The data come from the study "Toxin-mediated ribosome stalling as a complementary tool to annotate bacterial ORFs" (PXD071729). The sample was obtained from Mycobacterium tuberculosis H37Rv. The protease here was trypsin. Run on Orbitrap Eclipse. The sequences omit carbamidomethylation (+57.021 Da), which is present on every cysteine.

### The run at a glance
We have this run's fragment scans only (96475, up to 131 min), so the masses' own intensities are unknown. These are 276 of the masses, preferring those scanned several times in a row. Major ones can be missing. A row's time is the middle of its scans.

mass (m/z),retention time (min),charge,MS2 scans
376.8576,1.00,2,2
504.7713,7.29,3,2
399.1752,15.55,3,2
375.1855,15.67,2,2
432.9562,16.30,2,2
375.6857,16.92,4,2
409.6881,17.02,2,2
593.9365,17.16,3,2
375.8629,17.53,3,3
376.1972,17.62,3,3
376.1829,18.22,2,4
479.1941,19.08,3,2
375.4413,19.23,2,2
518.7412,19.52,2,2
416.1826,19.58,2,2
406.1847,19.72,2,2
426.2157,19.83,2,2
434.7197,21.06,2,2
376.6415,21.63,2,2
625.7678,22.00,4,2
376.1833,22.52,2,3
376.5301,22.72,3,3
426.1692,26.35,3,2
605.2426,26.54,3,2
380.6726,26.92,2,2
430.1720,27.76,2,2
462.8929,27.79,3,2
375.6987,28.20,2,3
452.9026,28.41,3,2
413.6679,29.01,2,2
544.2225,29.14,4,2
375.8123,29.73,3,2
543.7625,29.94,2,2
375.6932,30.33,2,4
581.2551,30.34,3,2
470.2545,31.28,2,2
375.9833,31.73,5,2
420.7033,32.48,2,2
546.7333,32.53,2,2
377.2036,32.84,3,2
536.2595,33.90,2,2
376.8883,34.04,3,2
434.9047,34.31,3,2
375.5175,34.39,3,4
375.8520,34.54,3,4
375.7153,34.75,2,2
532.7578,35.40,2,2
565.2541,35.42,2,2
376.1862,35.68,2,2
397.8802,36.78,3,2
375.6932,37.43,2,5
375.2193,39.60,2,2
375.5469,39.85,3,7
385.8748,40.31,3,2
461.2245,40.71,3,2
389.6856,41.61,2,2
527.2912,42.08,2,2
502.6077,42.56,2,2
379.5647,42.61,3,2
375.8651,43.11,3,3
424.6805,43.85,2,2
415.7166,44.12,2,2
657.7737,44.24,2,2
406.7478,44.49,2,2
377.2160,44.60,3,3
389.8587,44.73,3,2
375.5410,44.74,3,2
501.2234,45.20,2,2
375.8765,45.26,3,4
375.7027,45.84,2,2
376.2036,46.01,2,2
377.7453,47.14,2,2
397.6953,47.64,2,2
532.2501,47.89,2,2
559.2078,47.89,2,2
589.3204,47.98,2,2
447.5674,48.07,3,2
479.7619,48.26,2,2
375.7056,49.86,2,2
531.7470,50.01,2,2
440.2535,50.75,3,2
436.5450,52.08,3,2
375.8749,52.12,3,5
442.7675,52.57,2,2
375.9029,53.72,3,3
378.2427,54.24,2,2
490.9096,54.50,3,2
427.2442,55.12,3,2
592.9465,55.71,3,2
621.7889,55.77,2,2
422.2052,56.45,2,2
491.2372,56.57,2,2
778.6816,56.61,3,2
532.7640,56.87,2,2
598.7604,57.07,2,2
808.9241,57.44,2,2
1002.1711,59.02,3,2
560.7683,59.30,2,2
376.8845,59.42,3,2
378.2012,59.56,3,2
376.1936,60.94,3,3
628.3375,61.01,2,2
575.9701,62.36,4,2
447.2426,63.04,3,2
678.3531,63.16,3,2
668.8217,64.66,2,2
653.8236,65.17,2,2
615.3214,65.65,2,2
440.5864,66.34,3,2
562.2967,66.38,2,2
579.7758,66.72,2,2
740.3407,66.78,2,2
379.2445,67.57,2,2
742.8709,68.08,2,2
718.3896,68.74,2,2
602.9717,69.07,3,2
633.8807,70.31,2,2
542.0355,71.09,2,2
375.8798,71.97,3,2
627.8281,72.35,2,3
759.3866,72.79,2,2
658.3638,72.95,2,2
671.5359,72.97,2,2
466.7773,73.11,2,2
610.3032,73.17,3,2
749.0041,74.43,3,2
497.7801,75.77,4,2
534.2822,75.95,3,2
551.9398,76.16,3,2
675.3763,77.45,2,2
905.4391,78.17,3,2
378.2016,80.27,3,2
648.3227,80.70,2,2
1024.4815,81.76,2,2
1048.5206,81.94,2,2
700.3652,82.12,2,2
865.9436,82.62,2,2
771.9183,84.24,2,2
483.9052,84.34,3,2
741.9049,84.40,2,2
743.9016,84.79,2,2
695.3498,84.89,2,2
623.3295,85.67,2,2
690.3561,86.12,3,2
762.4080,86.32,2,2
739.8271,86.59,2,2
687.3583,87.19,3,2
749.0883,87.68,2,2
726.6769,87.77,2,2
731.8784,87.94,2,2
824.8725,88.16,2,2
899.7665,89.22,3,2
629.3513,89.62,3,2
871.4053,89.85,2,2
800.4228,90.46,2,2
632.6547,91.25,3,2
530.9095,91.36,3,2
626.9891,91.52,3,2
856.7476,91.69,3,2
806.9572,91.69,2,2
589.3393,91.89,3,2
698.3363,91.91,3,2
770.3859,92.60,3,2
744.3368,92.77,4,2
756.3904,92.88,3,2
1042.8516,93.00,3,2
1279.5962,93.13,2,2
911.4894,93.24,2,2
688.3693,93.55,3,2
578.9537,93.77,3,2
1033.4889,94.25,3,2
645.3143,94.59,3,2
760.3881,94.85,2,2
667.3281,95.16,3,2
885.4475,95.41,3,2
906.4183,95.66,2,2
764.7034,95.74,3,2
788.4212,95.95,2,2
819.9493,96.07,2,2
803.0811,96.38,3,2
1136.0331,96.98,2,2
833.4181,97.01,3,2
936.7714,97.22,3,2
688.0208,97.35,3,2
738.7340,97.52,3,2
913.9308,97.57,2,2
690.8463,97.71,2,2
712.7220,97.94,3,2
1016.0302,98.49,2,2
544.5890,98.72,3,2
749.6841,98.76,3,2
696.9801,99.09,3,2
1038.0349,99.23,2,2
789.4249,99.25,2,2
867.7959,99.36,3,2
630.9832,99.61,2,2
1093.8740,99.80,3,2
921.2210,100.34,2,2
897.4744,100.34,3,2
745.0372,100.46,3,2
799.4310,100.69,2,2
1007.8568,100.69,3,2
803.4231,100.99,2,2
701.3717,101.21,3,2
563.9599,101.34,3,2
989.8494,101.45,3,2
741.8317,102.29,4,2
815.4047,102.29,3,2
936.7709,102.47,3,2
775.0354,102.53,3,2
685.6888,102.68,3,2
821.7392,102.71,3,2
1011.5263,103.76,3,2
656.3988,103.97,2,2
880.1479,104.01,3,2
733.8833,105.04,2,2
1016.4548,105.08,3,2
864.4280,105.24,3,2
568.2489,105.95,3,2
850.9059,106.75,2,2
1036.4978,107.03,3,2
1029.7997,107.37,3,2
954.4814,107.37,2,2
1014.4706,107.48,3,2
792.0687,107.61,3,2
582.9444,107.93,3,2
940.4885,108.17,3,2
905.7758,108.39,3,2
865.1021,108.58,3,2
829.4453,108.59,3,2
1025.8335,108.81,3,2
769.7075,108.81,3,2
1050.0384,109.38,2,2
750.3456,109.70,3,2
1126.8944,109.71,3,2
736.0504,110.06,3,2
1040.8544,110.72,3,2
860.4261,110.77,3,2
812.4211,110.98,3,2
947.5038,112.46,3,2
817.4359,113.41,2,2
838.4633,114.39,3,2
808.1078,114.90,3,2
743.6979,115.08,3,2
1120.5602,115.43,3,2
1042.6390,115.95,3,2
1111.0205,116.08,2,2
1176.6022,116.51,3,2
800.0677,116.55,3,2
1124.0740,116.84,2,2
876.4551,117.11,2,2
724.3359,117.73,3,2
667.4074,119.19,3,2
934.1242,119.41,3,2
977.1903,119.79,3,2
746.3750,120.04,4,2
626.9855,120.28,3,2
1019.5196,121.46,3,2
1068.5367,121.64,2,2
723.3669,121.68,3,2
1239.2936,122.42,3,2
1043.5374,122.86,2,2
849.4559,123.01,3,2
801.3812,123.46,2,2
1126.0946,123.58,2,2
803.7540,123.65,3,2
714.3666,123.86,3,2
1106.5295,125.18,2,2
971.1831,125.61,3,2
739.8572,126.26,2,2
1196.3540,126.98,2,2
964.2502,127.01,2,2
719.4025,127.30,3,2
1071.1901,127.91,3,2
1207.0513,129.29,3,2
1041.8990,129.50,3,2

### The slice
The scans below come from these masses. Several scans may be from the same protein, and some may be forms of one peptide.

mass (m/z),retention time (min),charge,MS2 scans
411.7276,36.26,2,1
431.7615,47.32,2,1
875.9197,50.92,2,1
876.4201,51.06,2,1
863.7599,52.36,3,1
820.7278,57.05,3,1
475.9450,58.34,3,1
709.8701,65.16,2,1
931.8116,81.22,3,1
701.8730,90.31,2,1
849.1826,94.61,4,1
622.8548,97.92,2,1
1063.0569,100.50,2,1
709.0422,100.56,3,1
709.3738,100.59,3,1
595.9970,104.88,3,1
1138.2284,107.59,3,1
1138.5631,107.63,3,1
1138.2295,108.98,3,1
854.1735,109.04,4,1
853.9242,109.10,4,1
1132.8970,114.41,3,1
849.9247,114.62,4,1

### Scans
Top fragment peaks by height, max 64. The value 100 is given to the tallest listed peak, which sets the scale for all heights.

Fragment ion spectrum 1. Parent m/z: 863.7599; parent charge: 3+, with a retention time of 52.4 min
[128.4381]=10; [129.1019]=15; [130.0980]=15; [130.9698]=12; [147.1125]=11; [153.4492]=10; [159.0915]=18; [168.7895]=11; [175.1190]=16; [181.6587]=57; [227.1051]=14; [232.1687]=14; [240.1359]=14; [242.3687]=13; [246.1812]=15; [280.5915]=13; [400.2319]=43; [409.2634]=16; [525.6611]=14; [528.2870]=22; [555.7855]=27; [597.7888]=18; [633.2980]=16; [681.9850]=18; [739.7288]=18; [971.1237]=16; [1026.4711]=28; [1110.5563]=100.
Sequence: KTPEPDSAEAPAAAAAPEEQVQPQR with an M+1 precursor
Reliability: 90%
Could also be: n/a
Source protein: PPE family protein PPE2 (PPE2, P9WI47)
Assignments: 175.1190 y1 | 400.2319 y3 | 528.2870 y4 | 1110.5563 y9 | 555.7855 y9 2+ | 1026.4711 b10 | 597.7888 b12 2+ | 633.2980 b13 2+ | 227.1051 internal PE | 240.1359 internal APA

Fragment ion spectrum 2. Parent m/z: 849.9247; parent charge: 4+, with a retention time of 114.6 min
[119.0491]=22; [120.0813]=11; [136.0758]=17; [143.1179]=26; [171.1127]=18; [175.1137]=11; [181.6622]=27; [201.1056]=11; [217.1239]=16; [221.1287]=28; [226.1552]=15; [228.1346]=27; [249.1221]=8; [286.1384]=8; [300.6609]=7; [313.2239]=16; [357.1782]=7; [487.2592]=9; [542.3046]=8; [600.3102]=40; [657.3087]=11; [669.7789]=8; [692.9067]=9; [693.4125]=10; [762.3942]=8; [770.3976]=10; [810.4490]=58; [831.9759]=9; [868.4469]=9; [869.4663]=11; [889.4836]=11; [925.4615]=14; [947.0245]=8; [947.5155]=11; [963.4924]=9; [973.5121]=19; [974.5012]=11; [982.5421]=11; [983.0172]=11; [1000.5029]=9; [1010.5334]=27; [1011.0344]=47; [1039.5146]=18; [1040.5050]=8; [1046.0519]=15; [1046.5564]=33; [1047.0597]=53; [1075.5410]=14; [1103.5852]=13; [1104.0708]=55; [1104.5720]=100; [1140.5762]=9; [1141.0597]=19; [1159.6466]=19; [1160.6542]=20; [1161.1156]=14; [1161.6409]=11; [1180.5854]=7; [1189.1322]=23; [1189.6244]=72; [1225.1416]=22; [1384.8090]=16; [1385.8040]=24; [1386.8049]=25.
Sequence: TFPMPSPFLVMATQNPIEHEGVYPLPEAQR
Reliability: 60%
Could also be: n/a
Source protein: Chaperone MoxR1 (moxR1, Q79FN7), if the peptide is right
Assignments: 600.3102 y5 | 300.6609 y5 2+ | 810.4490 y7 | 973.5121 y8 | 487.2592 y8 2+ | 1039.5146 y18 2+ | 1140.5762 y20 2+ | 249.1221 b2 | 1000.5029 b9-H2O | 221.1287 a2 | 120.0813 immonium F | 136.0758 immonium Y

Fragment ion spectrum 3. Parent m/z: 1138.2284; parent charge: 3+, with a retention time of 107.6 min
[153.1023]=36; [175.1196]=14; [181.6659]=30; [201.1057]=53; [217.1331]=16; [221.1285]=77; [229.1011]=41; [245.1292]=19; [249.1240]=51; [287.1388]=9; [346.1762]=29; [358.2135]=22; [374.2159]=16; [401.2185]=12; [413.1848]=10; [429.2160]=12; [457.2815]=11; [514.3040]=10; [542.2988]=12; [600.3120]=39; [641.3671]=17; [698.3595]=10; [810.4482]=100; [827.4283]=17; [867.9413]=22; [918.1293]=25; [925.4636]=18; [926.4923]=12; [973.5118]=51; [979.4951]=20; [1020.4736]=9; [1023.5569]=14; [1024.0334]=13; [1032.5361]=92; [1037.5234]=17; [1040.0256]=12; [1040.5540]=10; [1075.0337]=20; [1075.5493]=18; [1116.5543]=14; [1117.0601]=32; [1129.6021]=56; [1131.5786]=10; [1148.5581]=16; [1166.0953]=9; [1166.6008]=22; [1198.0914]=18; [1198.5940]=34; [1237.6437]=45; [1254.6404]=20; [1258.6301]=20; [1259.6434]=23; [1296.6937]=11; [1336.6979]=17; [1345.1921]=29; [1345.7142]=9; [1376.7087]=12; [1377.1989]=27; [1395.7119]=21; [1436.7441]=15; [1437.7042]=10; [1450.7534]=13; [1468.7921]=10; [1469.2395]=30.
Sequence: TFPMPSPFLVM[+15.9949]ATQNPIEHEGVYPLPEAQR
Reliability: 99%
Could also be: n/a
Source protein: Chaperone MoxR1 (moxR1, Q79FN7)
Assignments: 175.1196 y1 | 374.2159 y3 | 600.3120 y5 | 810.4482 y7 | 973.5118 y8 | 1129.6021 y10 | 1395.7119 y12 | 698.3595 y12 2+ | 867.9413 y15 2+ | 1075.0337 y19 2+ | 1148.5581 y20 2+ | 1198.0914 y21 2+ | 1254.6404 y22 2+ | 249.1240 b2 | 346.1762 b3 | 1116.5543 y20-CH4SO 2+ | 1166.0953 y21-CH4SO 2+ | 221.1285 a2 | 358.2135 internal PFL | 413.1848 internal PMPS | 429.2160 internal PSPF | 457.2815 internal PFLV | 542.2988 internal PSPFL | 641.3671 internal PSPFLV | 1117.0601 y20-CH4SO 2+ isotope | 1166.6008 y21-CH4SO 2+ isotope | 1198.5940 y21 2+ isotope

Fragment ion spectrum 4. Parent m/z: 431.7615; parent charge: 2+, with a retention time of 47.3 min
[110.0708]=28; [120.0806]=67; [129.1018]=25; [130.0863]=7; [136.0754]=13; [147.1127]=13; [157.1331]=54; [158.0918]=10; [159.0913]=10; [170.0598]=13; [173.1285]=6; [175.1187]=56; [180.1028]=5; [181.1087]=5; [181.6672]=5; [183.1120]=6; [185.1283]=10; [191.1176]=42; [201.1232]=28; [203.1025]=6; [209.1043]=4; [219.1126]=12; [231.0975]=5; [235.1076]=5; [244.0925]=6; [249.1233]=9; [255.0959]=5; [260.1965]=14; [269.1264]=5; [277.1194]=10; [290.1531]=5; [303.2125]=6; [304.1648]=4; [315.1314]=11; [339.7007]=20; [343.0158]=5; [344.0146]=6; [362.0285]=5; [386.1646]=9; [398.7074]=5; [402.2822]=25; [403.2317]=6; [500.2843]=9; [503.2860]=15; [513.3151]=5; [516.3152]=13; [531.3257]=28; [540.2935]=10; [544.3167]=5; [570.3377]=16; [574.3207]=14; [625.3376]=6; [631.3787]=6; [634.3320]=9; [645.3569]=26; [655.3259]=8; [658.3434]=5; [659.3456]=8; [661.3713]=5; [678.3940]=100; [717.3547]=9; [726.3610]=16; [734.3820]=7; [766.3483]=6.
Sequence: AIFEVKR
Reliability: 99%
Could also be: n/a
Source protein: Chaperone MoxR1 (moxR1, Q79FN7)
Assignments: 175.1187 y1 | 303.2125 y2 | 402.2822 y3 | 531.3257 y4 | 678.3940 y5 | 339.7007 y5 2+ | 185.1283 b2 | 158.0918 y1-NH3 | 513.3151 y4-H2O | 661.3713 y5-NH3 | 157.1331 a2 | 249.1233 internal FE-CO | 277.1194 internal FE | 120.0806 immonium F
Likely co-fragmented peptide: AFAAGADIK (2+), giving 147.1127 y1 | 219.1126 b2 | 260.1965 y2 | 503.2860 y5 | 574.3207 y6 | 645.3569 y7 | 717.3547 b8

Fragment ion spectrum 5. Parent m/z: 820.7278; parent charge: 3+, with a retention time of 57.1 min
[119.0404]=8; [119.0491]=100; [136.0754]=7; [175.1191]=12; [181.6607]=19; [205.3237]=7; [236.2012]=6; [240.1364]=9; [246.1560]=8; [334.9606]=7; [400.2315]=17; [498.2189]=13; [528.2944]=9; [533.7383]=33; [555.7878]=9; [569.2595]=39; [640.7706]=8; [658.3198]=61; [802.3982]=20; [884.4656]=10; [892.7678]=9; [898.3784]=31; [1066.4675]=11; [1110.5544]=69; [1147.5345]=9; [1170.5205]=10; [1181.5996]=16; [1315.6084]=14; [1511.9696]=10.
Sequence: TPEPDSAEAPAAAAAPEEQVQPQR
Reliability: 90%
Could also be: n/a
Source protein: PPE family protein PPE2 (PPE2, P9WI47)
Assignments: 175.1191 y1 | 400.2315 y3 | 528.2944 y4 | 884.4656 y7 | 1110.5544 y9 | 555.7878 y9 2+ | 1181.5996 y10 | 898.3784 b9 | 1066.4675 b11 | 240.1364 internal APA

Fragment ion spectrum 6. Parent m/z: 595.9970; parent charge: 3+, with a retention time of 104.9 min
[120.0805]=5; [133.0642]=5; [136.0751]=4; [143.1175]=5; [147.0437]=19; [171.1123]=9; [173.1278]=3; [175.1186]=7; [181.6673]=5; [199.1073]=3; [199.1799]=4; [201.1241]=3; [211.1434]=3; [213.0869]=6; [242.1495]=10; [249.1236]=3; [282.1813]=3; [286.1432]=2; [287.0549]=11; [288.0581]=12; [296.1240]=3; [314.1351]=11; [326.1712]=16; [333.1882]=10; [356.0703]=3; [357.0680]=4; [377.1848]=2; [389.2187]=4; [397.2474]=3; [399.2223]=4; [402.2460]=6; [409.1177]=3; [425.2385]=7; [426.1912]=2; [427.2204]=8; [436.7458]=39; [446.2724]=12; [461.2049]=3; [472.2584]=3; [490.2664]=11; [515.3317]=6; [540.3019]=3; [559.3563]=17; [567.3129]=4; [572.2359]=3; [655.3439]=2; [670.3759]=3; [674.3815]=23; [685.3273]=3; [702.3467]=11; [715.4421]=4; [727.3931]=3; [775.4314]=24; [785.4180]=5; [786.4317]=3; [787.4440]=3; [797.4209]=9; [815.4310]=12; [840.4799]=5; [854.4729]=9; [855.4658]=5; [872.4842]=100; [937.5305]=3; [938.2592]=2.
Sequence: IQFTPDLVPTDIIGTR
Reliability: 99%
Could also be: n/a
Source protein: Chaperone MoxR1 (moxR1, Q79FN7)
Assignments: 175.1186 y1 | 333.1882 y3 | 446.2724 y4 | 559.3563 y5 | 674.3815 y6 | 775.4314 y7 | 872.4842 y8 | 436.7458 y8 2+ | 242.1495 b2 | 389.2187 b3 | 490.2664 b4 | 702.3467 b6 | 815.4310 b7 | 854.4729 y8-H2O | 855.4658 y8-NH3 | 472.2584 b4-H2O | 797.4209 b7-H2O | 143.1175 internal IG-CO | 171.1123 internal IG | 199.1073 internal TP | 213.0869 internal PD | 249.1236 internal FT | 296.1240 internal TPD-H2O | 314.1351 internal TPD | 326.1712 internal PDL | 377.1848 internal QFT | 399.2223 internal DIIG | 425.2385 internal PDLV | 427.2204 internal TPDL | 461.2049 internal FTPD | 540.3019 internal PTDII | 120.0805 immonium F

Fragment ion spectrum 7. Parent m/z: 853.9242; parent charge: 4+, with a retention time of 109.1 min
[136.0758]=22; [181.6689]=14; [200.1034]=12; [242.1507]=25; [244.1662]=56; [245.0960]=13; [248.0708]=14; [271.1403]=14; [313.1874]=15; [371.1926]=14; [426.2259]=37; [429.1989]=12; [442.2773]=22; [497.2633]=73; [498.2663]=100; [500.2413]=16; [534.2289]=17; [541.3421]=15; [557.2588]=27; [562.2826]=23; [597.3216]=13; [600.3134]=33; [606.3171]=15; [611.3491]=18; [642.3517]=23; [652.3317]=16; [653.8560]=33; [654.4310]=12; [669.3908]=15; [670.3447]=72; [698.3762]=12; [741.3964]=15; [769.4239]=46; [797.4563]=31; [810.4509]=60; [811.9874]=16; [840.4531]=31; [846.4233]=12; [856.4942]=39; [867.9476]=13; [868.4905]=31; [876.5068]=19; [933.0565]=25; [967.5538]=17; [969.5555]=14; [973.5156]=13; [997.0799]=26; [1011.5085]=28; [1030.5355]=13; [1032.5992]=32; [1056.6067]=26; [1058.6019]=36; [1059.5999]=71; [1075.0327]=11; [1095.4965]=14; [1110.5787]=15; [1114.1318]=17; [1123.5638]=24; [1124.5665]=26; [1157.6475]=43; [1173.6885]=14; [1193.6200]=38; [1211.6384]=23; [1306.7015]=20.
Sequence: TFPMPSPFLVM[+15.9949]ATQNPIEHEGVYPLPEAQR
Reliability: 30%
Could also be: TFPM[+15.9949]PSPFLVMATQNPIEHEGVYPLPEAQR (confidence 30%)
The site of the modification is ambiguous.
Source protein: Chaperone MoxR1 (moxR1, Q79FN7), if the peptide is right
Assignments, taking the likeliest candidate: 600.3134 y5 | 810.4509 y7 | 973.5156 y8 | 867.9476 y15 2+ | 1075.0327 y19 2+ | 136.0758 immonium Y

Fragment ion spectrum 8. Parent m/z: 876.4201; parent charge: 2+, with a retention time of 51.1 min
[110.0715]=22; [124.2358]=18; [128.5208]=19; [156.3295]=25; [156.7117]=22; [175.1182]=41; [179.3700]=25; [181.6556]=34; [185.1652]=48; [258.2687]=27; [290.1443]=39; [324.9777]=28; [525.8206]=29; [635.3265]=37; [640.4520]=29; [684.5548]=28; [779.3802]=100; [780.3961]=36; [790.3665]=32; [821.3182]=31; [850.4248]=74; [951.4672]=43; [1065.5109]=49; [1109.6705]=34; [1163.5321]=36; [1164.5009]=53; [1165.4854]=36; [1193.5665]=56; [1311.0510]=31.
Sequence: VLGCQQNTAGSGAGFGAR with an M+1 precursor
Reliability: 90%
Could also be: n/a
Source protein: Possible secreted protein (Rv0398c, P95206)
Assignments: 175.1182 y1 | 635.3265 y7 | 779.3802 y9 | 850.4248 y10 | 951.4672 y11 | 1065.5109 y12 | 1193.5665 y13 | 185.1652 a2

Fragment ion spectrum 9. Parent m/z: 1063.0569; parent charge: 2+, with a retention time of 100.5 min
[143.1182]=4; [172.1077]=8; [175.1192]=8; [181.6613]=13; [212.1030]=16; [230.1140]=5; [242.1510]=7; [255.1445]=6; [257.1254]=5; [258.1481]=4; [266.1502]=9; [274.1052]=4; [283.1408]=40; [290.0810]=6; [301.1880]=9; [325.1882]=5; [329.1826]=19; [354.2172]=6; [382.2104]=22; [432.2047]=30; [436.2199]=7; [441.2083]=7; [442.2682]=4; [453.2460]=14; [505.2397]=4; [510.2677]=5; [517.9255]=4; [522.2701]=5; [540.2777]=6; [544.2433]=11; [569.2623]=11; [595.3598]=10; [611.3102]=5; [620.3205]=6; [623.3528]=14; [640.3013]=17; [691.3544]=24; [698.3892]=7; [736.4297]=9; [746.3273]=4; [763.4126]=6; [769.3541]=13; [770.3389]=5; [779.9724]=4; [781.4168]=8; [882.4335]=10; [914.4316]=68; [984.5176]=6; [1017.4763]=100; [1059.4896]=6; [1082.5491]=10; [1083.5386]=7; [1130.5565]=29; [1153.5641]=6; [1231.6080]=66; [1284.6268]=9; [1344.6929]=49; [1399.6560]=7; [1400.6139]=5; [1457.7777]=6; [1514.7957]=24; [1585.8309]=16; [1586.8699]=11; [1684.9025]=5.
Sequence: ASPGQVAGLITLPNDAFGGSPR
Reliability: 99%
Could also be: n/a
Source protein: PPE family protein PPE2 (PPE2, P9WI47)
Assignments: 175.1192 y1 | 620.3205 y6 | 691.3544 y7 | 1017.4763 y10 | 1130.5565 y11 | 1231.6080 y12 | 1344.6929 y13 | 1457.7777 y14 | 1514.7957 y15 | 1585.8309 y16 | 1684.9025 y17 | 441.2083 b5 | 540.2777 b6 | 611.3102 b7 | 781.4168 b9 | 255.1445 y2-NH3 | 522.2701 b6-H2O | 763.4126 b9-H2O | 212.1030 internal PN | 242.1510 internal AGL | 283.1408 internal PGQ | 325.1882 internal LPN | 382.2104 internal PGQV | 453.2460 internal PGQVA | 510.2677 internal PGQVAG
Likely co-fragmented peptide: ASAVLQQVSGECEPPAYDMASLLEAHPCR (3+), giving 230.1140 b3 | 329.1826 b4 | 432.2047 y3 | 442.2682 b5 | 569.2623 y4 | 640.3013 y5 | 1082.5491 y9 | 1284.6268 y11

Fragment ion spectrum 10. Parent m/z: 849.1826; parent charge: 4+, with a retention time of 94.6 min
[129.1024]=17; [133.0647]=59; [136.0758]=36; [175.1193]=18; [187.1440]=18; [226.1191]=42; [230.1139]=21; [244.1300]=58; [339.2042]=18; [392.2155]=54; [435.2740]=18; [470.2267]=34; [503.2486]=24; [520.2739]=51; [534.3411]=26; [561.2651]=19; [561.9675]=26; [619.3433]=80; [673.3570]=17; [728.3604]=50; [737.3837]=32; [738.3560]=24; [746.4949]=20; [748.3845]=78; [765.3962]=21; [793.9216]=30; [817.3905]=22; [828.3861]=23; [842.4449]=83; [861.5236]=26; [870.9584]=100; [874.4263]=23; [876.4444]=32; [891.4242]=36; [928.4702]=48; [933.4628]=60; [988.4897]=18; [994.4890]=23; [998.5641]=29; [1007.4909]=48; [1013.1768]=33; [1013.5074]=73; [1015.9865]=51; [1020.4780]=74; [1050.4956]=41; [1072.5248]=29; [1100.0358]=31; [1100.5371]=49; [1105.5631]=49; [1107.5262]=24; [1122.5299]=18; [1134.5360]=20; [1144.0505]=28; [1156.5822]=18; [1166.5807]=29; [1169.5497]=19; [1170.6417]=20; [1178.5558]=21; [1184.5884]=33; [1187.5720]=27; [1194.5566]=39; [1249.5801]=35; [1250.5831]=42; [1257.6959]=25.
Sequence: AATLGATSTHATTPSGLDGPGGSGASTAHDLVVIFR
Reliability: 99%
Could also be: n/a
Source protein: D-alanyl-D-alanine carboxypeptidase DacB2 (dacB2, I6Y204)
Assignments: 175.1193 y1 | 435.2740 y3 | 534.3411 y4 | 746.4949 y6 | 861.5236 y7 | 998.5641 y8 | 1257.6959 y11 | 765.3962 y15 2+ | 793.9216 y16 2+ | 842.4449 y17 2+ | 561.9675 y17 3+ | 870.9584 y18 2+ | 928.4702 y19 2+ | 1013.5074 y21 2+ | 1105.5631 y23 2+ | 737.3837 y23 3+ | 1013.1768 y32 3+ | 244.1300 b3 | 673.3570 b8 | 1184.5884 b13 | 226.1191 b3-H2O | 339.2042 b4-H2O | 1166.5807 b13-H2O | 230.1139 internal GAT | 470.2267 internal PSGLD
Likely co-fragmented peptide: KDIENQYETQITQIEHEVSSSGQEVQSSAK (4+), giving 392.2155 y4 | 520.2739 y5 | 619.3433 y6 | 728.3604 b6 | 748.3845 y7 | 876.4444 y8 | 891.4242 b7 | 933.4628 y9 | 1107.5262 y11 | 1194.5566 y12 | 1249.5801 b10

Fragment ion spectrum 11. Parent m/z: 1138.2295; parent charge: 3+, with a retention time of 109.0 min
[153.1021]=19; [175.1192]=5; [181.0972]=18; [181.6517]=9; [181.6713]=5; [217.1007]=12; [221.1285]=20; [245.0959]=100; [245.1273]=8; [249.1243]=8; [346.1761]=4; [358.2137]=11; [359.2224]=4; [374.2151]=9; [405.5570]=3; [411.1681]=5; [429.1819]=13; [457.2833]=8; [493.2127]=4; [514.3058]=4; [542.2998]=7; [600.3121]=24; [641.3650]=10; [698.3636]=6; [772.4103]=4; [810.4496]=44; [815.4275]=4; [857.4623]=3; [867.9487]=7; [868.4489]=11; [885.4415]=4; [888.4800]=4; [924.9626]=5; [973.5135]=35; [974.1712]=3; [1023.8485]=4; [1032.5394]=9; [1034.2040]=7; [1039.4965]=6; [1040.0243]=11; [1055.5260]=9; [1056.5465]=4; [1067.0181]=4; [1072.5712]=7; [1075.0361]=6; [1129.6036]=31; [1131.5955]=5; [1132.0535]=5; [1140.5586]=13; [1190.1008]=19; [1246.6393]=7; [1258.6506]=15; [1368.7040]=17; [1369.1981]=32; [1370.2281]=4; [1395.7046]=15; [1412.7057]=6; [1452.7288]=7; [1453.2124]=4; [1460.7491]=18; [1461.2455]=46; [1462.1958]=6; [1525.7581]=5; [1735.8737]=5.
The same precursor as scan 3. A modification may sit on another residue here, which would move the fragments between the two sites. The peaks in common include that scan's y5, y7, y8, y10, y12, y12 2+, y15 2+ and y19 2+.
Sequence: TFPM[+15.9949]PSPFLVMATQNPIEHEGVYPLPEAQR
Reliability: 99%
Could also be: n/a
Source protein: Chaperone MoxR1 (moxR1, Q79FN7)
Assignments: 175.1192 y1 | 374.2151 y3 | 600.3121 y5 | 810.4496 y7 | 973.5135 y8 | 1072.5712 y9 | 1129.6036 y10 | 1258.6506 y11 | 1395.7046 y12 | 698.3636 y12 2+ | 867.9487 y15 2+ | 924.9626 y16 2+ | 1075.0361 y19 2+ | 1140.5586 y20 2+ | 1190.1008 y21 2+ | 1246.6393 y22 2+ | 1368.7040 y24 2+ | 1460.7491 y26 2+ | 1055.5260 y28 3+ | 249.1243 b2 | 346.1761 b3 | 493.2127 b4 | 1132.0535 y20-NH3 2+ | 1525.7581 y27-NH3 2+ | 221.1285 a2 | 217.1007 internal PM[+15.9949]-CO | 245.0959 internal PM[+15.9949] | 245.1273 internal FP | 358.2137 internal PFL | 429.1819 internal PM[+15.9949]PS | 457.2833 internal PFLV | 542.2998 internal PSPFL | 641.3650 internal PSPFLV | 868.4489 y15 2+ isotope | 1369.1981 y24 2+ isotope | 1461.2455 y26 2+ isotope

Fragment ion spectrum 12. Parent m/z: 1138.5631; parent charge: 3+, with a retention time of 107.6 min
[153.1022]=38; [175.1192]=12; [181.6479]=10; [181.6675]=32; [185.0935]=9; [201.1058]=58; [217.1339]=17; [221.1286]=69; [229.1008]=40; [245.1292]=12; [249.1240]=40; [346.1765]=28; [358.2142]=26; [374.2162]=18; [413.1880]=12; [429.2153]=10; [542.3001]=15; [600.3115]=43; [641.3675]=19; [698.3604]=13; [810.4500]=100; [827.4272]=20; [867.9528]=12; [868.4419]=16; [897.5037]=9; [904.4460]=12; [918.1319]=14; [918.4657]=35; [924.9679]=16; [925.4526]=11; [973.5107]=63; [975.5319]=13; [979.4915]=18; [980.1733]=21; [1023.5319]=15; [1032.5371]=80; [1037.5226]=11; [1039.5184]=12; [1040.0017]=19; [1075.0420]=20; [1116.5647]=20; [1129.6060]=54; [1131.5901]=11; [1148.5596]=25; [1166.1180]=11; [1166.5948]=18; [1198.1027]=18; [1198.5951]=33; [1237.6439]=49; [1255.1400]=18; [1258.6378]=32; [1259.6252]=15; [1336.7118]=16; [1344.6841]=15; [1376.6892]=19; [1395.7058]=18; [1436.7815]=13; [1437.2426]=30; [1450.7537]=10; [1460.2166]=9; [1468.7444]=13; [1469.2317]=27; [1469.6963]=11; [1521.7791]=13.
Sequence: TFPMPSPFLVM[+15.9949]ATQNPIEHEGVYPLPEAQR with an M+1 precursor
Reliability: 99%
Could also be: n/a
Source protein: Chaperone MoxR1 (moxR1, Q79FN7)
Assignments: 175.1192 y1 | 374.2162 y3 | 600.3115 y5 | 810.4500 y7 | 973.5107 y8 | 1129.6060 y10 | 1258.6378 y11 | 1395.7058 y12 | 698.3604 y12 2+ | 867.9528 y15 2+ | 924.9679 y16 2+ | 1039.5184 y18 2+ | 1075.0420 y19 2+ | 1148.5596 y20 2+ | 1198.1027 y21 2+ | 1376.6892 y24 2+ | 1468.7444 y26 2+ | 249.1240 b2 | 346.1765 b3 | 1116.5647 y20-CH4SO 2+ | 1460.2166 y26-NH3 2+ | 221.1286 a2 | 185.0935 internal PS | 201.1058 internal PM-CO | 217.1339 internal FP-CO | 229.1008 internal PM | 245.1292 internal FP | 358.2142 internal PFL | 413.1880 internal PMPS | 429.2153 internal PSPF | 542.3001 internal PSPFL | 641.3675 internal PSPFLV | 1198.5951 y21 2+ isotope

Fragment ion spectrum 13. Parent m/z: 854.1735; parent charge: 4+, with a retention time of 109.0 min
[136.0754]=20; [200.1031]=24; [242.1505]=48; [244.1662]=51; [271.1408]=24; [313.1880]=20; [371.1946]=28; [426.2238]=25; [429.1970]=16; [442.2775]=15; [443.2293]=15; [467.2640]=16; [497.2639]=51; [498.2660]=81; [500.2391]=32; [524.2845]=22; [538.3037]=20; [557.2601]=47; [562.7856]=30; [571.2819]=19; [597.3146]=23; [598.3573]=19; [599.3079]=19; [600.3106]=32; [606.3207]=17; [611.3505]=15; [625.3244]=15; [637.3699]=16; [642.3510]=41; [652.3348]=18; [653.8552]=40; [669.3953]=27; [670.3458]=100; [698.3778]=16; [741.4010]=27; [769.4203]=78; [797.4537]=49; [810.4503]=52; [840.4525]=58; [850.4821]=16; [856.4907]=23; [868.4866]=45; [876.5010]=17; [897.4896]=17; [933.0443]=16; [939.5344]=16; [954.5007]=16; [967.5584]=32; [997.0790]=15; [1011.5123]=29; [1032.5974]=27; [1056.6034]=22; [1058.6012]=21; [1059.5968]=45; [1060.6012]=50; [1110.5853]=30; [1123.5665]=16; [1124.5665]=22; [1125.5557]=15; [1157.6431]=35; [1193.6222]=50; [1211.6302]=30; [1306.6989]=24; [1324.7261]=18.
Sequence: TFPMPSPFLVM[+15.9949]ATQNPIEHEGVYPLPEAQR with an M+1 precursor
Reliability: 25%
Could also be: TFPM[+15.9949]PSPFLVMATQNPIEHEGVYPLPEAQR with an M+1 precursor (confidence 25%)
The site of the modification is ambiguous.
Source protein: Chaperone MoxR1 (moxR1, Q79FN7), if the peptide is right
Assignments, taking the likeliest candidate: 600.3106 y5 | 810.4503 y7 | 136.0754 immonium Y

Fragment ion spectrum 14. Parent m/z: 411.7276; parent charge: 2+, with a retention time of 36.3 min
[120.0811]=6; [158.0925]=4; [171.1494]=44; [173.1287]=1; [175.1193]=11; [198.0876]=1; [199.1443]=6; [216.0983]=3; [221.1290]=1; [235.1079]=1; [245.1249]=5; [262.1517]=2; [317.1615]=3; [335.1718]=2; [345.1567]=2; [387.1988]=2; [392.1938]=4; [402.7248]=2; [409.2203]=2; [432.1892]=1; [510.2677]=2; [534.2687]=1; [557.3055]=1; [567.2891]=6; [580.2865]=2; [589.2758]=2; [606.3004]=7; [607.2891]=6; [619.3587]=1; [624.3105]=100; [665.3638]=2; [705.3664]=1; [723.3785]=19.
Sequence: VVGGTFSR
Reliability: 99%
Could also be: n/a
Source protein: Chaperone MoxR1 (moxR1, Q79FN7)
Assignments: 175.1193 y1 | 262.1517 y2 | 409.2203 y3 | 510.2677 y4 | 567.2891 y5 | 624.3105 y6 | 723.3785 y7 | 199.1443 b2 | 158.0925 y1-NH3 | 245.1249 y2-NH3 | 392.1938 y3-NH3 | 606.3004 y6-H2O | 607.2891 y6-NH3 | 705.3664 y7-H2O | 171.1494 a2 | 402.7248 precursor-H2O 2+ | 198.0876 internal GGT-H2O | 216.0983 internal GGT | 235.1079 internal FS | 120.0811 immonium F

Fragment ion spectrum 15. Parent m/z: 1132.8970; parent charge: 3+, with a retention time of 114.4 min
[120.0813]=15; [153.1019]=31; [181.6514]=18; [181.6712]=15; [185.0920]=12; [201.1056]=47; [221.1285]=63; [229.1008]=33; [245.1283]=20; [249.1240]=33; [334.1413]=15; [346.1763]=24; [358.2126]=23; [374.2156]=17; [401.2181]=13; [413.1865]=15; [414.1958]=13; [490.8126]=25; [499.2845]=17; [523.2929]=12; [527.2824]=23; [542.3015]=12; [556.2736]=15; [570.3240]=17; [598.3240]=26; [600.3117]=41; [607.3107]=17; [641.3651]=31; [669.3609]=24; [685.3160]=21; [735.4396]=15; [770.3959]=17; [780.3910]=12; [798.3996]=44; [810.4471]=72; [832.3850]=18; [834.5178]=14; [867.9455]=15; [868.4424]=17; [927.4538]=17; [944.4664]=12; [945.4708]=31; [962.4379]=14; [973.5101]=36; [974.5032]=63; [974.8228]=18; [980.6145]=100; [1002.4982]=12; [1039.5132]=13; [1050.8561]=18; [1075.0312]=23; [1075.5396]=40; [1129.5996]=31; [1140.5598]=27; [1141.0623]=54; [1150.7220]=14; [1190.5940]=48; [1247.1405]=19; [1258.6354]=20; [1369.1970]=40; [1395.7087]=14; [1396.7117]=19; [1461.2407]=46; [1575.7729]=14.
Against scan 3, this peptide measures about 15.99 Da lighter. Recurring here: scan 3's y3, y5, y7, y8, y10, y12, y15 2+ and y19 2+. Moved by the same mass, divided by the ion's charge: scan 3's y20 2+ to 1140.5598.
Sequence: TFPMPSPFLVMATQNPIEHEGVYPLPEAQR
Reliability: 90%
Could also be: n/a
Source protein: Chaperone MoxR1 (moxR1, Q79FN7)
Assignments: 374.2156 y3 | 600.3117 y5 | 810.4471 y7 | 973.5101 y8 | 1129.5996 y10 | 1258.6354 y11 | 1395.7087 y12 | 867.9455 y15 2+ | 1039.5132 y18 2+ | 1075.0312 y19 2+ | 1140.5598 y20 2+ | 249.1240 b2 | 346.1763 b3 | 221.1285 a2 | 358.2126 internal PFL | 413.1865 internal PMPS | 542.3015 internal PSPFL | 641.3651 internal PSPFLV | 120.0813 immonium F | 868.4424 y15 2+ isotope | 1075.5396 y19 2+ isotope | 1141.0623 y20 2+ isotope | 1396.7117 y12 isotope

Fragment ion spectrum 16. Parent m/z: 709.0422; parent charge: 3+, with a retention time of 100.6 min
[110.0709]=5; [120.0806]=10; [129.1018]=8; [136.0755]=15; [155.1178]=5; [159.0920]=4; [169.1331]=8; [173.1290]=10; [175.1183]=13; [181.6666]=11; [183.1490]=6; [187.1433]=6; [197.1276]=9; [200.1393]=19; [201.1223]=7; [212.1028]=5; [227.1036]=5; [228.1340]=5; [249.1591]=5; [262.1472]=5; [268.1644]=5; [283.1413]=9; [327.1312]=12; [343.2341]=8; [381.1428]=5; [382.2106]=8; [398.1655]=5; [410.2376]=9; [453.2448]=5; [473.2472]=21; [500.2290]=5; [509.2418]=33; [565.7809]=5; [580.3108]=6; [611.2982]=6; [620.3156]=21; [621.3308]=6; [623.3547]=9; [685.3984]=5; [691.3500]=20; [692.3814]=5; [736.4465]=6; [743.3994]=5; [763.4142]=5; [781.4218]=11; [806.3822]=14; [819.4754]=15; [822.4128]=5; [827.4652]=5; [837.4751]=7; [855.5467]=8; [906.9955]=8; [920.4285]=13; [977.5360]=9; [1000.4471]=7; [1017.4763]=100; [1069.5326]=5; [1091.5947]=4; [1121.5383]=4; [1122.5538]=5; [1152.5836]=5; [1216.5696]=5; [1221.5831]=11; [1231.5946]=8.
The same neutral mass as scan 9, in a different charge state and at about the same time. The peaks in common include that scan's b9, y1, y6, y7, y10 and y12.
Sequence: ASPGQVAGLITLPNDAFGGSPR
Reliability: 99%
Could also be: n/a
Source protein: PPE family protein PPE2 (PPE2, P9WI47)
Assignments: 175.1183 y1 | 473.2472 y5 | 620.3156 y6 | 691.3500 y7 | 806.3822 y8 | 920.4285 y9 | 1017.4763 y10 | 509.2418 y10 2+ | 565.7809 y11 2+ | 1231.5946 y12 | 906.9955 y18 2+ | 781.4218 b9 | 1000.4471 y10-NH3 | 500.2290 y10-H2O 2+ | 763.4142 b9-H2O | 977.5360 b11-H2O | 1091.5947 b12-NH3 | 228.1340 a3 | 212.1028 internal PN | 283.1413 internal PGQ | 327.1312 internal PND | 382.2106 internal PGQV | 398.1655 internal PNDA | 453.2448 internal PGQVA | 120.0806 immonium F

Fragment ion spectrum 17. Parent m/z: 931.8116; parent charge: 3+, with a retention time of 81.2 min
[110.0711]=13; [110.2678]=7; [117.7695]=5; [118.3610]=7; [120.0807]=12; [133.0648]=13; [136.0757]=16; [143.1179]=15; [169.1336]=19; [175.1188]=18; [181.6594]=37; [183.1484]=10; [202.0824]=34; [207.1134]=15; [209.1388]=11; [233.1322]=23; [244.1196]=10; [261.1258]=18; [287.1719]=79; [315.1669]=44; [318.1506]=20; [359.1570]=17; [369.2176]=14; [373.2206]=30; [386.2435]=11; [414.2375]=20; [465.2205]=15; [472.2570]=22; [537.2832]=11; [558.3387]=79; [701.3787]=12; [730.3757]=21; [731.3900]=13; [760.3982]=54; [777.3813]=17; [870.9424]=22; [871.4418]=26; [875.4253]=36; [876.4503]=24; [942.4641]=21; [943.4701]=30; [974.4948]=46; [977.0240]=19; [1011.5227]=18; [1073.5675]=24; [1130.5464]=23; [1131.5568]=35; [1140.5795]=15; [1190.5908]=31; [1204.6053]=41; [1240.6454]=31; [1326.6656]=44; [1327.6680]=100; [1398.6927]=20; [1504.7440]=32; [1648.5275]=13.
Sequence: SGGIVTQEAPIHVSNVMVVDSDGKPTR
Reliability: 99%
Could also be: n/a
Source protein: Large ribosomal subunit protein uL24 (rplX, P9WHB7)
Assignments: 175.1188 y1 | 373.2206 y3 | 558.3387 y5 | 760.3982 y7 | 875.4253 y8 | 974.4948 y9 | 1073.5675 y10 | 537.2832 y10 2+ | 1204.6053 y11 | 1504.7440 y14 | 870.9424 y16 2+ | 1011.5227 y19 2+ | 1190.5908 y22 2+ | 202.0824 b3 | 315.1669 b4 | 414.2375 b5 | 1131.5568 y21-NH3 2+ | 287.1719 a4 | 386.2435 a5 | 359.1570 internal TQE | 110.0711 immonium H | 871.4418 y16 2+ isotope
Likely co-fragmented peptide: M[+15.9949]IGFAPVSTPDAAAEAAAR (2+), giving 261.1258 b2 | 318.1506 b3 | 465.2205 b4 | 942.4641 y10 | 1130.5464 y12 | 1326.6656 y14

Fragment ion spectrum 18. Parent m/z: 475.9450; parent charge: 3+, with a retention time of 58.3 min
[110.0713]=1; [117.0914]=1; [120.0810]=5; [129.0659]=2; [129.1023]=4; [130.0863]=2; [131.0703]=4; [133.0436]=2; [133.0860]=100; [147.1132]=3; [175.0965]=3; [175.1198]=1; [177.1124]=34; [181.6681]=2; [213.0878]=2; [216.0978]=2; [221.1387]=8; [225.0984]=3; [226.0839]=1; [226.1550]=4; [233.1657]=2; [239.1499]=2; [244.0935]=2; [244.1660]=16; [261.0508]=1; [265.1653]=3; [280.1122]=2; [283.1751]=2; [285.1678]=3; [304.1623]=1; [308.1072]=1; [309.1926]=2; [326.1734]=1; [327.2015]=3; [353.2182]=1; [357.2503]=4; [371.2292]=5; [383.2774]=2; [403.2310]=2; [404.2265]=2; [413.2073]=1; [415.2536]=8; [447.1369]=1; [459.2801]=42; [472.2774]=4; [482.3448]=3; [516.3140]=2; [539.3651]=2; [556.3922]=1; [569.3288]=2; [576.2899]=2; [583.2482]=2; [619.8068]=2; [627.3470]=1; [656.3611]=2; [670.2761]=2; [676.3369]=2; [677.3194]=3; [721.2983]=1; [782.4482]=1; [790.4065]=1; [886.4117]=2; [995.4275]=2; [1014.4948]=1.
Sequence: RIIVGQDQLVER
Reliability: 90%
Could also be: n/a
Source protein: Chaperone MoxR1 (moxR1, Q79FN7)
Assignments: 175.1198 y1 | 304.1623 y2 | 403.2310 y3 | 516.3140 y4 | 383.2774 b3 | 482.3448 b4 | 539.3651 b5 | 782.4482 b7 | 627.3470 y5-NH3 | 233.1657 b4-NH3 2+
Likely co-fragmented peptide: NECFLSHKDDSPDLPK (4+), giving 147.1132 y1 | 244.0935 b2 | 244.1660 y2 | 357.2503 y3 | 472.2774 y4 | 569.3288 y5 | 656.3611 y6 | 886.4117 y8

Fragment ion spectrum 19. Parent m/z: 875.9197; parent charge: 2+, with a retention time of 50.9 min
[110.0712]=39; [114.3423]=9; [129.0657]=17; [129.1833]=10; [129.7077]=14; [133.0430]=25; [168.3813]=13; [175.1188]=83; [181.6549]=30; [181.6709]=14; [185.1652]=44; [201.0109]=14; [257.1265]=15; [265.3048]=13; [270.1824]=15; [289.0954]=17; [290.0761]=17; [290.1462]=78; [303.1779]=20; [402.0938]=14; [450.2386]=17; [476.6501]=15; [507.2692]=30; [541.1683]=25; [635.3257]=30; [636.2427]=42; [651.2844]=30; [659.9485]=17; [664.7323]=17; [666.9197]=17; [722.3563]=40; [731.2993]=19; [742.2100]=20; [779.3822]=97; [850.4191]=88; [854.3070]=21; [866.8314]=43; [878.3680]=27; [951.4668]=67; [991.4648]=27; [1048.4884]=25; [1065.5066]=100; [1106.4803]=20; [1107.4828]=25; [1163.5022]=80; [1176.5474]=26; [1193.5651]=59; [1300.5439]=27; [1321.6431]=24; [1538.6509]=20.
Sequence: VLGCQQNTAGSGAGFGAR
Reliability: 99%
Could also be: n/a
Source protein: Possible secreted protein (Rv0398c, P95206)
Assignments: 175.1188 y1 | 303.1779 y3 | 450.2386 y4 | 507.2692 y5 | 635.3257 y7 | 722.3563 y8 | 779.3822 y9 | 850.4191 y10 | 951.4668 y11 | 1065.5066 y12 | 1193.5651 y13 | 1321.6431 y14 | 1538.6509 y16 | 270.1824 b3 | 1048.4884 y12-NH3 | 1176.5474 y13-NH3 | 185.1652 a2 | 129.0657 internal AG | 257.1265 internal QQ | 289.0954 internal CQ | 133.0430 immonium C(cam)
Likely co-fragmented peptide: ECCHGDLLECADDR (2+), giving 290.1462 y2 | 636.2427 y5 | 878.3680 y7 | 1106.4803 y9 | 1163.5022 y10

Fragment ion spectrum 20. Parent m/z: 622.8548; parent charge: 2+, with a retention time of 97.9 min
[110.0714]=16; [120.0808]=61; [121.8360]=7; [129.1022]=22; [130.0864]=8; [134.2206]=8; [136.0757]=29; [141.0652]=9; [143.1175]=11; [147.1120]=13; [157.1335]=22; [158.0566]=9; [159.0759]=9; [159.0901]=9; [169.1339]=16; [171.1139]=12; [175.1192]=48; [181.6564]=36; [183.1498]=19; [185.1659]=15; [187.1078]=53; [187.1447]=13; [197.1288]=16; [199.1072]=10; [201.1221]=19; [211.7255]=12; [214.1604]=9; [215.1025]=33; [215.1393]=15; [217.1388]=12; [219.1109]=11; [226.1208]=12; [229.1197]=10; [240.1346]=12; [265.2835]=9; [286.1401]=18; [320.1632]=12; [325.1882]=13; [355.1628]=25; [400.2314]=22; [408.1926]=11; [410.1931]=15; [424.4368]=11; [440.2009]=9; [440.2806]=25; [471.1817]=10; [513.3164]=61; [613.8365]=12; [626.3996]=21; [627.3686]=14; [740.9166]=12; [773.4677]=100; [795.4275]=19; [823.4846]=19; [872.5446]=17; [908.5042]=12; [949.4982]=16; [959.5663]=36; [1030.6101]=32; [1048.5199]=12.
Sequence: DVASVFLPLQR
Reliability: 99%
Could also be: n/a
Source protein: Possible secreted protein (Rv0398c, P95206)
Assignments: 175.1192 y1 | 513.3164 y4 | 626.3996 y5 | 773.4677 y6 | 872.5446 y7 | 959.5663 y8 | 1030.6101 y9 | 215.1025 b2 | 286.1401 b3 | 355.1628 b4-H2O | 187.1078 a2 | 141.0652 internal AS-H2O | 143.1175 internal VA-CO | 159.0759 internal AS | 171.1139 internal VA | 120.0808 immonium F

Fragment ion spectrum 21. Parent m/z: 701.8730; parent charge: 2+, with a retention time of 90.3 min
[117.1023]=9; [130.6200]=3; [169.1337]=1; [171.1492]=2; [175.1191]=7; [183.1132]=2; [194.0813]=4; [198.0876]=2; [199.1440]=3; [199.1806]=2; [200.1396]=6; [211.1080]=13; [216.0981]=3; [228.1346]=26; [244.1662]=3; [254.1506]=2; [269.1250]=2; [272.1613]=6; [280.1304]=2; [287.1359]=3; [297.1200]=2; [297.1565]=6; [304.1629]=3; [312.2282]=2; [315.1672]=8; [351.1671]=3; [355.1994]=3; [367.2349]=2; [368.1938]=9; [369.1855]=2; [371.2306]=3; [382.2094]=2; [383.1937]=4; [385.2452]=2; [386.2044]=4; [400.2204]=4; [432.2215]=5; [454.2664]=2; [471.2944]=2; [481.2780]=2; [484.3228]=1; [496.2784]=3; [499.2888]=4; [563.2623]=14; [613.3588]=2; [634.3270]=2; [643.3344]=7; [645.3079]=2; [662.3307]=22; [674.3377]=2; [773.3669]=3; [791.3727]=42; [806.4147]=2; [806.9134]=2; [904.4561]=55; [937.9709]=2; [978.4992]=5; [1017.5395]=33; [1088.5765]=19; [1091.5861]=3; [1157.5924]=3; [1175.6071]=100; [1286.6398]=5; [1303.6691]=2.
Sequence: VQSALLEVMQER
Reliability: 99%
Could also be: n/a
Source protein: Chaperone MoxR1 (moxR1, Q79FN7)
Assignments: 175.1191 y1 | 304.1629 y2 | 432.2215 y3 | 563.2623 y4 | 662.3307 y5 | 791.3727 y6 | 904.4561 y7 | 1017.5395 y8 | 1088.5765 y9 | 1175.6071 y10 | 1303.6691 y11 | 228.1346 b2 | 315.1672 b3 | 386.2044 b4 | 499.2888 b5 | 287.1359 y2-NH3 | 645.3079 y5-NH3 | 773.3669 y6-H2O | 1157.5924 y10-H2O | 1286.6398 y11-NH3 | 643.3344 y11-H2O 2+ | 211.1080 b2-NH3 | 297.1565 b3-H2O | 368.1938 b4-H2O | 481.2780 b5-H2O | 200.1396 a2 | 471.2944 a5 | 198.0876 internal QS-H2O | 216.0981 internal QS | 254.1506 internal SAL-H2O | 272.1613 internal SAL | 385.2452 internal SALL | 400.2204 internal QSAL

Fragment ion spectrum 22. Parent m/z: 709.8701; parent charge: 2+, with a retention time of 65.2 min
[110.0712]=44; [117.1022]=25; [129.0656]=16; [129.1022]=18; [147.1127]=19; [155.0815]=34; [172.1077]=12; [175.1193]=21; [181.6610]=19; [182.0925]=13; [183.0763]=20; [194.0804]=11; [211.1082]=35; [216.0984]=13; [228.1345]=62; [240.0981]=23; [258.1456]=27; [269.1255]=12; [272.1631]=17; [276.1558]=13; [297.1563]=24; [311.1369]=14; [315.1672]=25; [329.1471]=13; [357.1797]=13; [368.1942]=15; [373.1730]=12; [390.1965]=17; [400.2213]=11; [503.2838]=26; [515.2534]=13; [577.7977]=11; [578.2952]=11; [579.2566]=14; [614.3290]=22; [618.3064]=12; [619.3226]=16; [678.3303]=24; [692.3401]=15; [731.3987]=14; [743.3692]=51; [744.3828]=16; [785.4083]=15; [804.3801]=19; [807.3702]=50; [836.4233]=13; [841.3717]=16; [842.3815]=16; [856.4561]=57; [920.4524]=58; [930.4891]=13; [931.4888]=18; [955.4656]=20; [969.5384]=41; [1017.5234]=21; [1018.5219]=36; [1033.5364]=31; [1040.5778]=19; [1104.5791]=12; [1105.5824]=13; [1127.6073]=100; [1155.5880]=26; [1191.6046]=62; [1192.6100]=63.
Compared with scan 21, this peptide measures about 15.99 Da heavier. Recurring here: scan 21's b2, b3 and y1. Moved by the same mass: scan 21's y4 to 579.2566, y5 to 678.3303, y6 to 807.3702, y7 to 920.4524, y8 to 1033.5364.
Sequence: VQSALLEVM[+15.9949]QER
Reliability: 99%
Could also be: n/a
Source protein: Chaperone MoxR1 (moxR1, Q79FN7)
Assignments: 175.1193 y1 | 579.2566 y4 | 678.3303 y5 | 807.3702 y6 | 920.4524 y7 | 1033.5364 y8 | 1104.5791 y9 | 1191.6046 y10 | 228.1345 b2 | 315.1672 b3 | 614.3290 y5-CH4SO | 743.3692 y6-CH4SO | 856.4561 y7-CH4SO | 969.5384 y8-CH4SO | 1040.5778 y9-CH4SO | 1127.6073 y10-CH4SO | 211.1082 b2-NH3 | 297.1563 b3-H2O | 368.1942 b4-H2O | 272.1631 internal SAL | 400.2213 internal QSAL | 1105.5824 y9 isotope | 1192.6100 y10 isotope
Likely co-fragmented peptide: QAEQTTEALHSAQLDLNEK (3+), giving 147.1127 y1 | 276.1558 y2 | 329.1471 b3 | 390.1965 y3 | 503.2838 y4 | 618.3064 y5 | 731.3987 y6 | 930.4891 y8 | 1017.5234 y9

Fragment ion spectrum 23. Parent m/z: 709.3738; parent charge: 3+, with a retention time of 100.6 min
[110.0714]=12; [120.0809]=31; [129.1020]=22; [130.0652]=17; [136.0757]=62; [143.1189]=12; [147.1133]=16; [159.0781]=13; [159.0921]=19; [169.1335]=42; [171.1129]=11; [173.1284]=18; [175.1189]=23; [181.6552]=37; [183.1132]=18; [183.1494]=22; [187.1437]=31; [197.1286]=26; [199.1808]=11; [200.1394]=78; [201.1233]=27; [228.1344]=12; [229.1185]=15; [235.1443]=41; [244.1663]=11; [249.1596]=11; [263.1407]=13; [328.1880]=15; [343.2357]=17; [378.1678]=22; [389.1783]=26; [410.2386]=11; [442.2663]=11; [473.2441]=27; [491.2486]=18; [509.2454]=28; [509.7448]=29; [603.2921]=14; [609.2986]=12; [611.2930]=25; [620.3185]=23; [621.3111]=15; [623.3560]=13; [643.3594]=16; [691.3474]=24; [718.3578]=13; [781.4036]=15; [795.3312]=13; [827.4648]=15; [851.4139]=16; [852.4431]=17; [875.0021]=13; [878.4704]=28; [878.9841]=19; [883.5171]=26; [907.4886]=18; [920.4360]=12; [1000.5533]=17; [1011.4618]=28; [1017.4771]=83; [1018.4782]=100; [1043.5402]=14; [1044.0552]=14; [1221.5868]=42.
Sequence: ASPGQVAGLITLPNDAFGGSPR with an M+1 precursor
Reliability: 85%
Could also be: n/a
Source protein: PPE family protein PPE2 (PPE2, P9WI47)
Assignments: 175.1189 y1 | 473.2441 y5 | 620.3185 y6 | 691.3474 y7 | 920.4360 y9 | 1017.4771 y10 | 509.2454 y10 2+ | 159.0781 b2 | 603.2921 y6-NH3 | 228.1344 a3 | 120.0809 immonium F | 509.7448 y10 2+ isotope | 1018.4782 y10 isotope

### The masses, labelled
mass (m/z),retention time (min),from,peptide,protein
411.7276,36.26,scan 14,VVGGTFSR,moxR1
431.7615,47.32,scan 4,AIFEVKR,moxR1
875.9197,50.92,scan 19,VLGCQQNTAGSGAGFGAR,Possible secreted protein (P95206)
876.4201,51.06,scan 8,VLGCQQNTAGSGAGFGAR with an M+1 precursor,Possible secreted protein (P95206)
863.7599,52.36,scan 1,KTPEPDSAEAPAAAAAPEEQVQPQR with an M+1 precursor,PPE2
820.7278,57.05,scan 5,TPEPDSAEAPAAAAAPEEQVQPQR,PPE2
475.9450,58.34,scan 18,RIIVGQDQLVER,moxR1
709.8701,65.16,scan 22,VQSALLEVM[+15.9949]QER,moxR1
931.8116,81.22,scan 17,SGGIVTQEAPIHVSNVMVVDSDGKPTR,rplX
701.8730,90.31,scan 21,VQSALLEVMQER,moxR1
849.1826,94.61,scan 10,AATLGATSTHATTPSGLDGPGGSGASTAHDLVVIFR,dacB2
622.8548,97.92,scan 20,DVASVFLPLQR,Possible secreted protein (P95206)
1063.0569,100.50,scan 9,ASPGQVAGLITLPNDAFGGSPR,PPE2
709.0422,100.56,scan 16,ASPGQVAGLITLPNDAFGGSPR,PPE2
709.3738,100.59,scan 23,ASPGQVAGLITLPNDAFGGSPR with an M+1 precursor,PPE2
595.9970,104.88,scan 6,IQFTPDLVPTDIIGTR,moxR1
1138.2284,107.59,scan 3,TFPMPSPFLVM[+15.9949]ATQNPIEHEGVYPLPEAQR,moxR1
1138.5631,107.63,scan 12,TFPMPSPFLVM[+15.9949]ATQNPIEHEGVYPLPEAQR with an M+1 precursor,moxR1
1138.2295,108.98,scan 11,TFPM[+15.9949]PSPFLVMATQNPIEHEGVYPLPEAQR,moxR1
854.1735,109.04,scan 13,TFPMPSPFLVM[+15.9949]ATQNPIEHEGVYPLPEAQR with an M+1 precursor (only a guess),"moxR1, if the peptide is right"
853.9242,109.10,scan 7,TFPMPSPFLVM[+15.9949]ATQNPIEHEGVYPLPEAQR (only a guess),"moxR1, if the peptide is right"
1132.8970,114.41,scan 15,TFPMPSPFLVMATQNPIEHEGVYPLPEAQR,moxR1
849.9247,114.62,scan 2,TFPMPSPFLVMATQNPIEHEGVYPLPEAQR (uncertain),"moxR1, if the peptide is right"

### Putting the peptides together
- Scans 1, 5, 9, 16 and 23: 3 peptides of PPE family protein PPE2 (PPE2, P9WI47). These scans cover residues 449-473 and 518-539 of its 556 residues.
- Scans 3, 4, 6, 11, 12, 14, 15, 18, 21 and 22: 6 peptides of Chaperone MoxR1 (moxR1, Q79FN7). These scans cover residues 46-63, 94-117, 150-161 and 169-198 of its 377 residues. Scans 2, 7 and 13 may belong here too.
- Scans 8, 19 and 20: 2 peptides of Possible secreted protein (Rv0398c, P95206). These scans cover residues 91-119 of its 213 residues.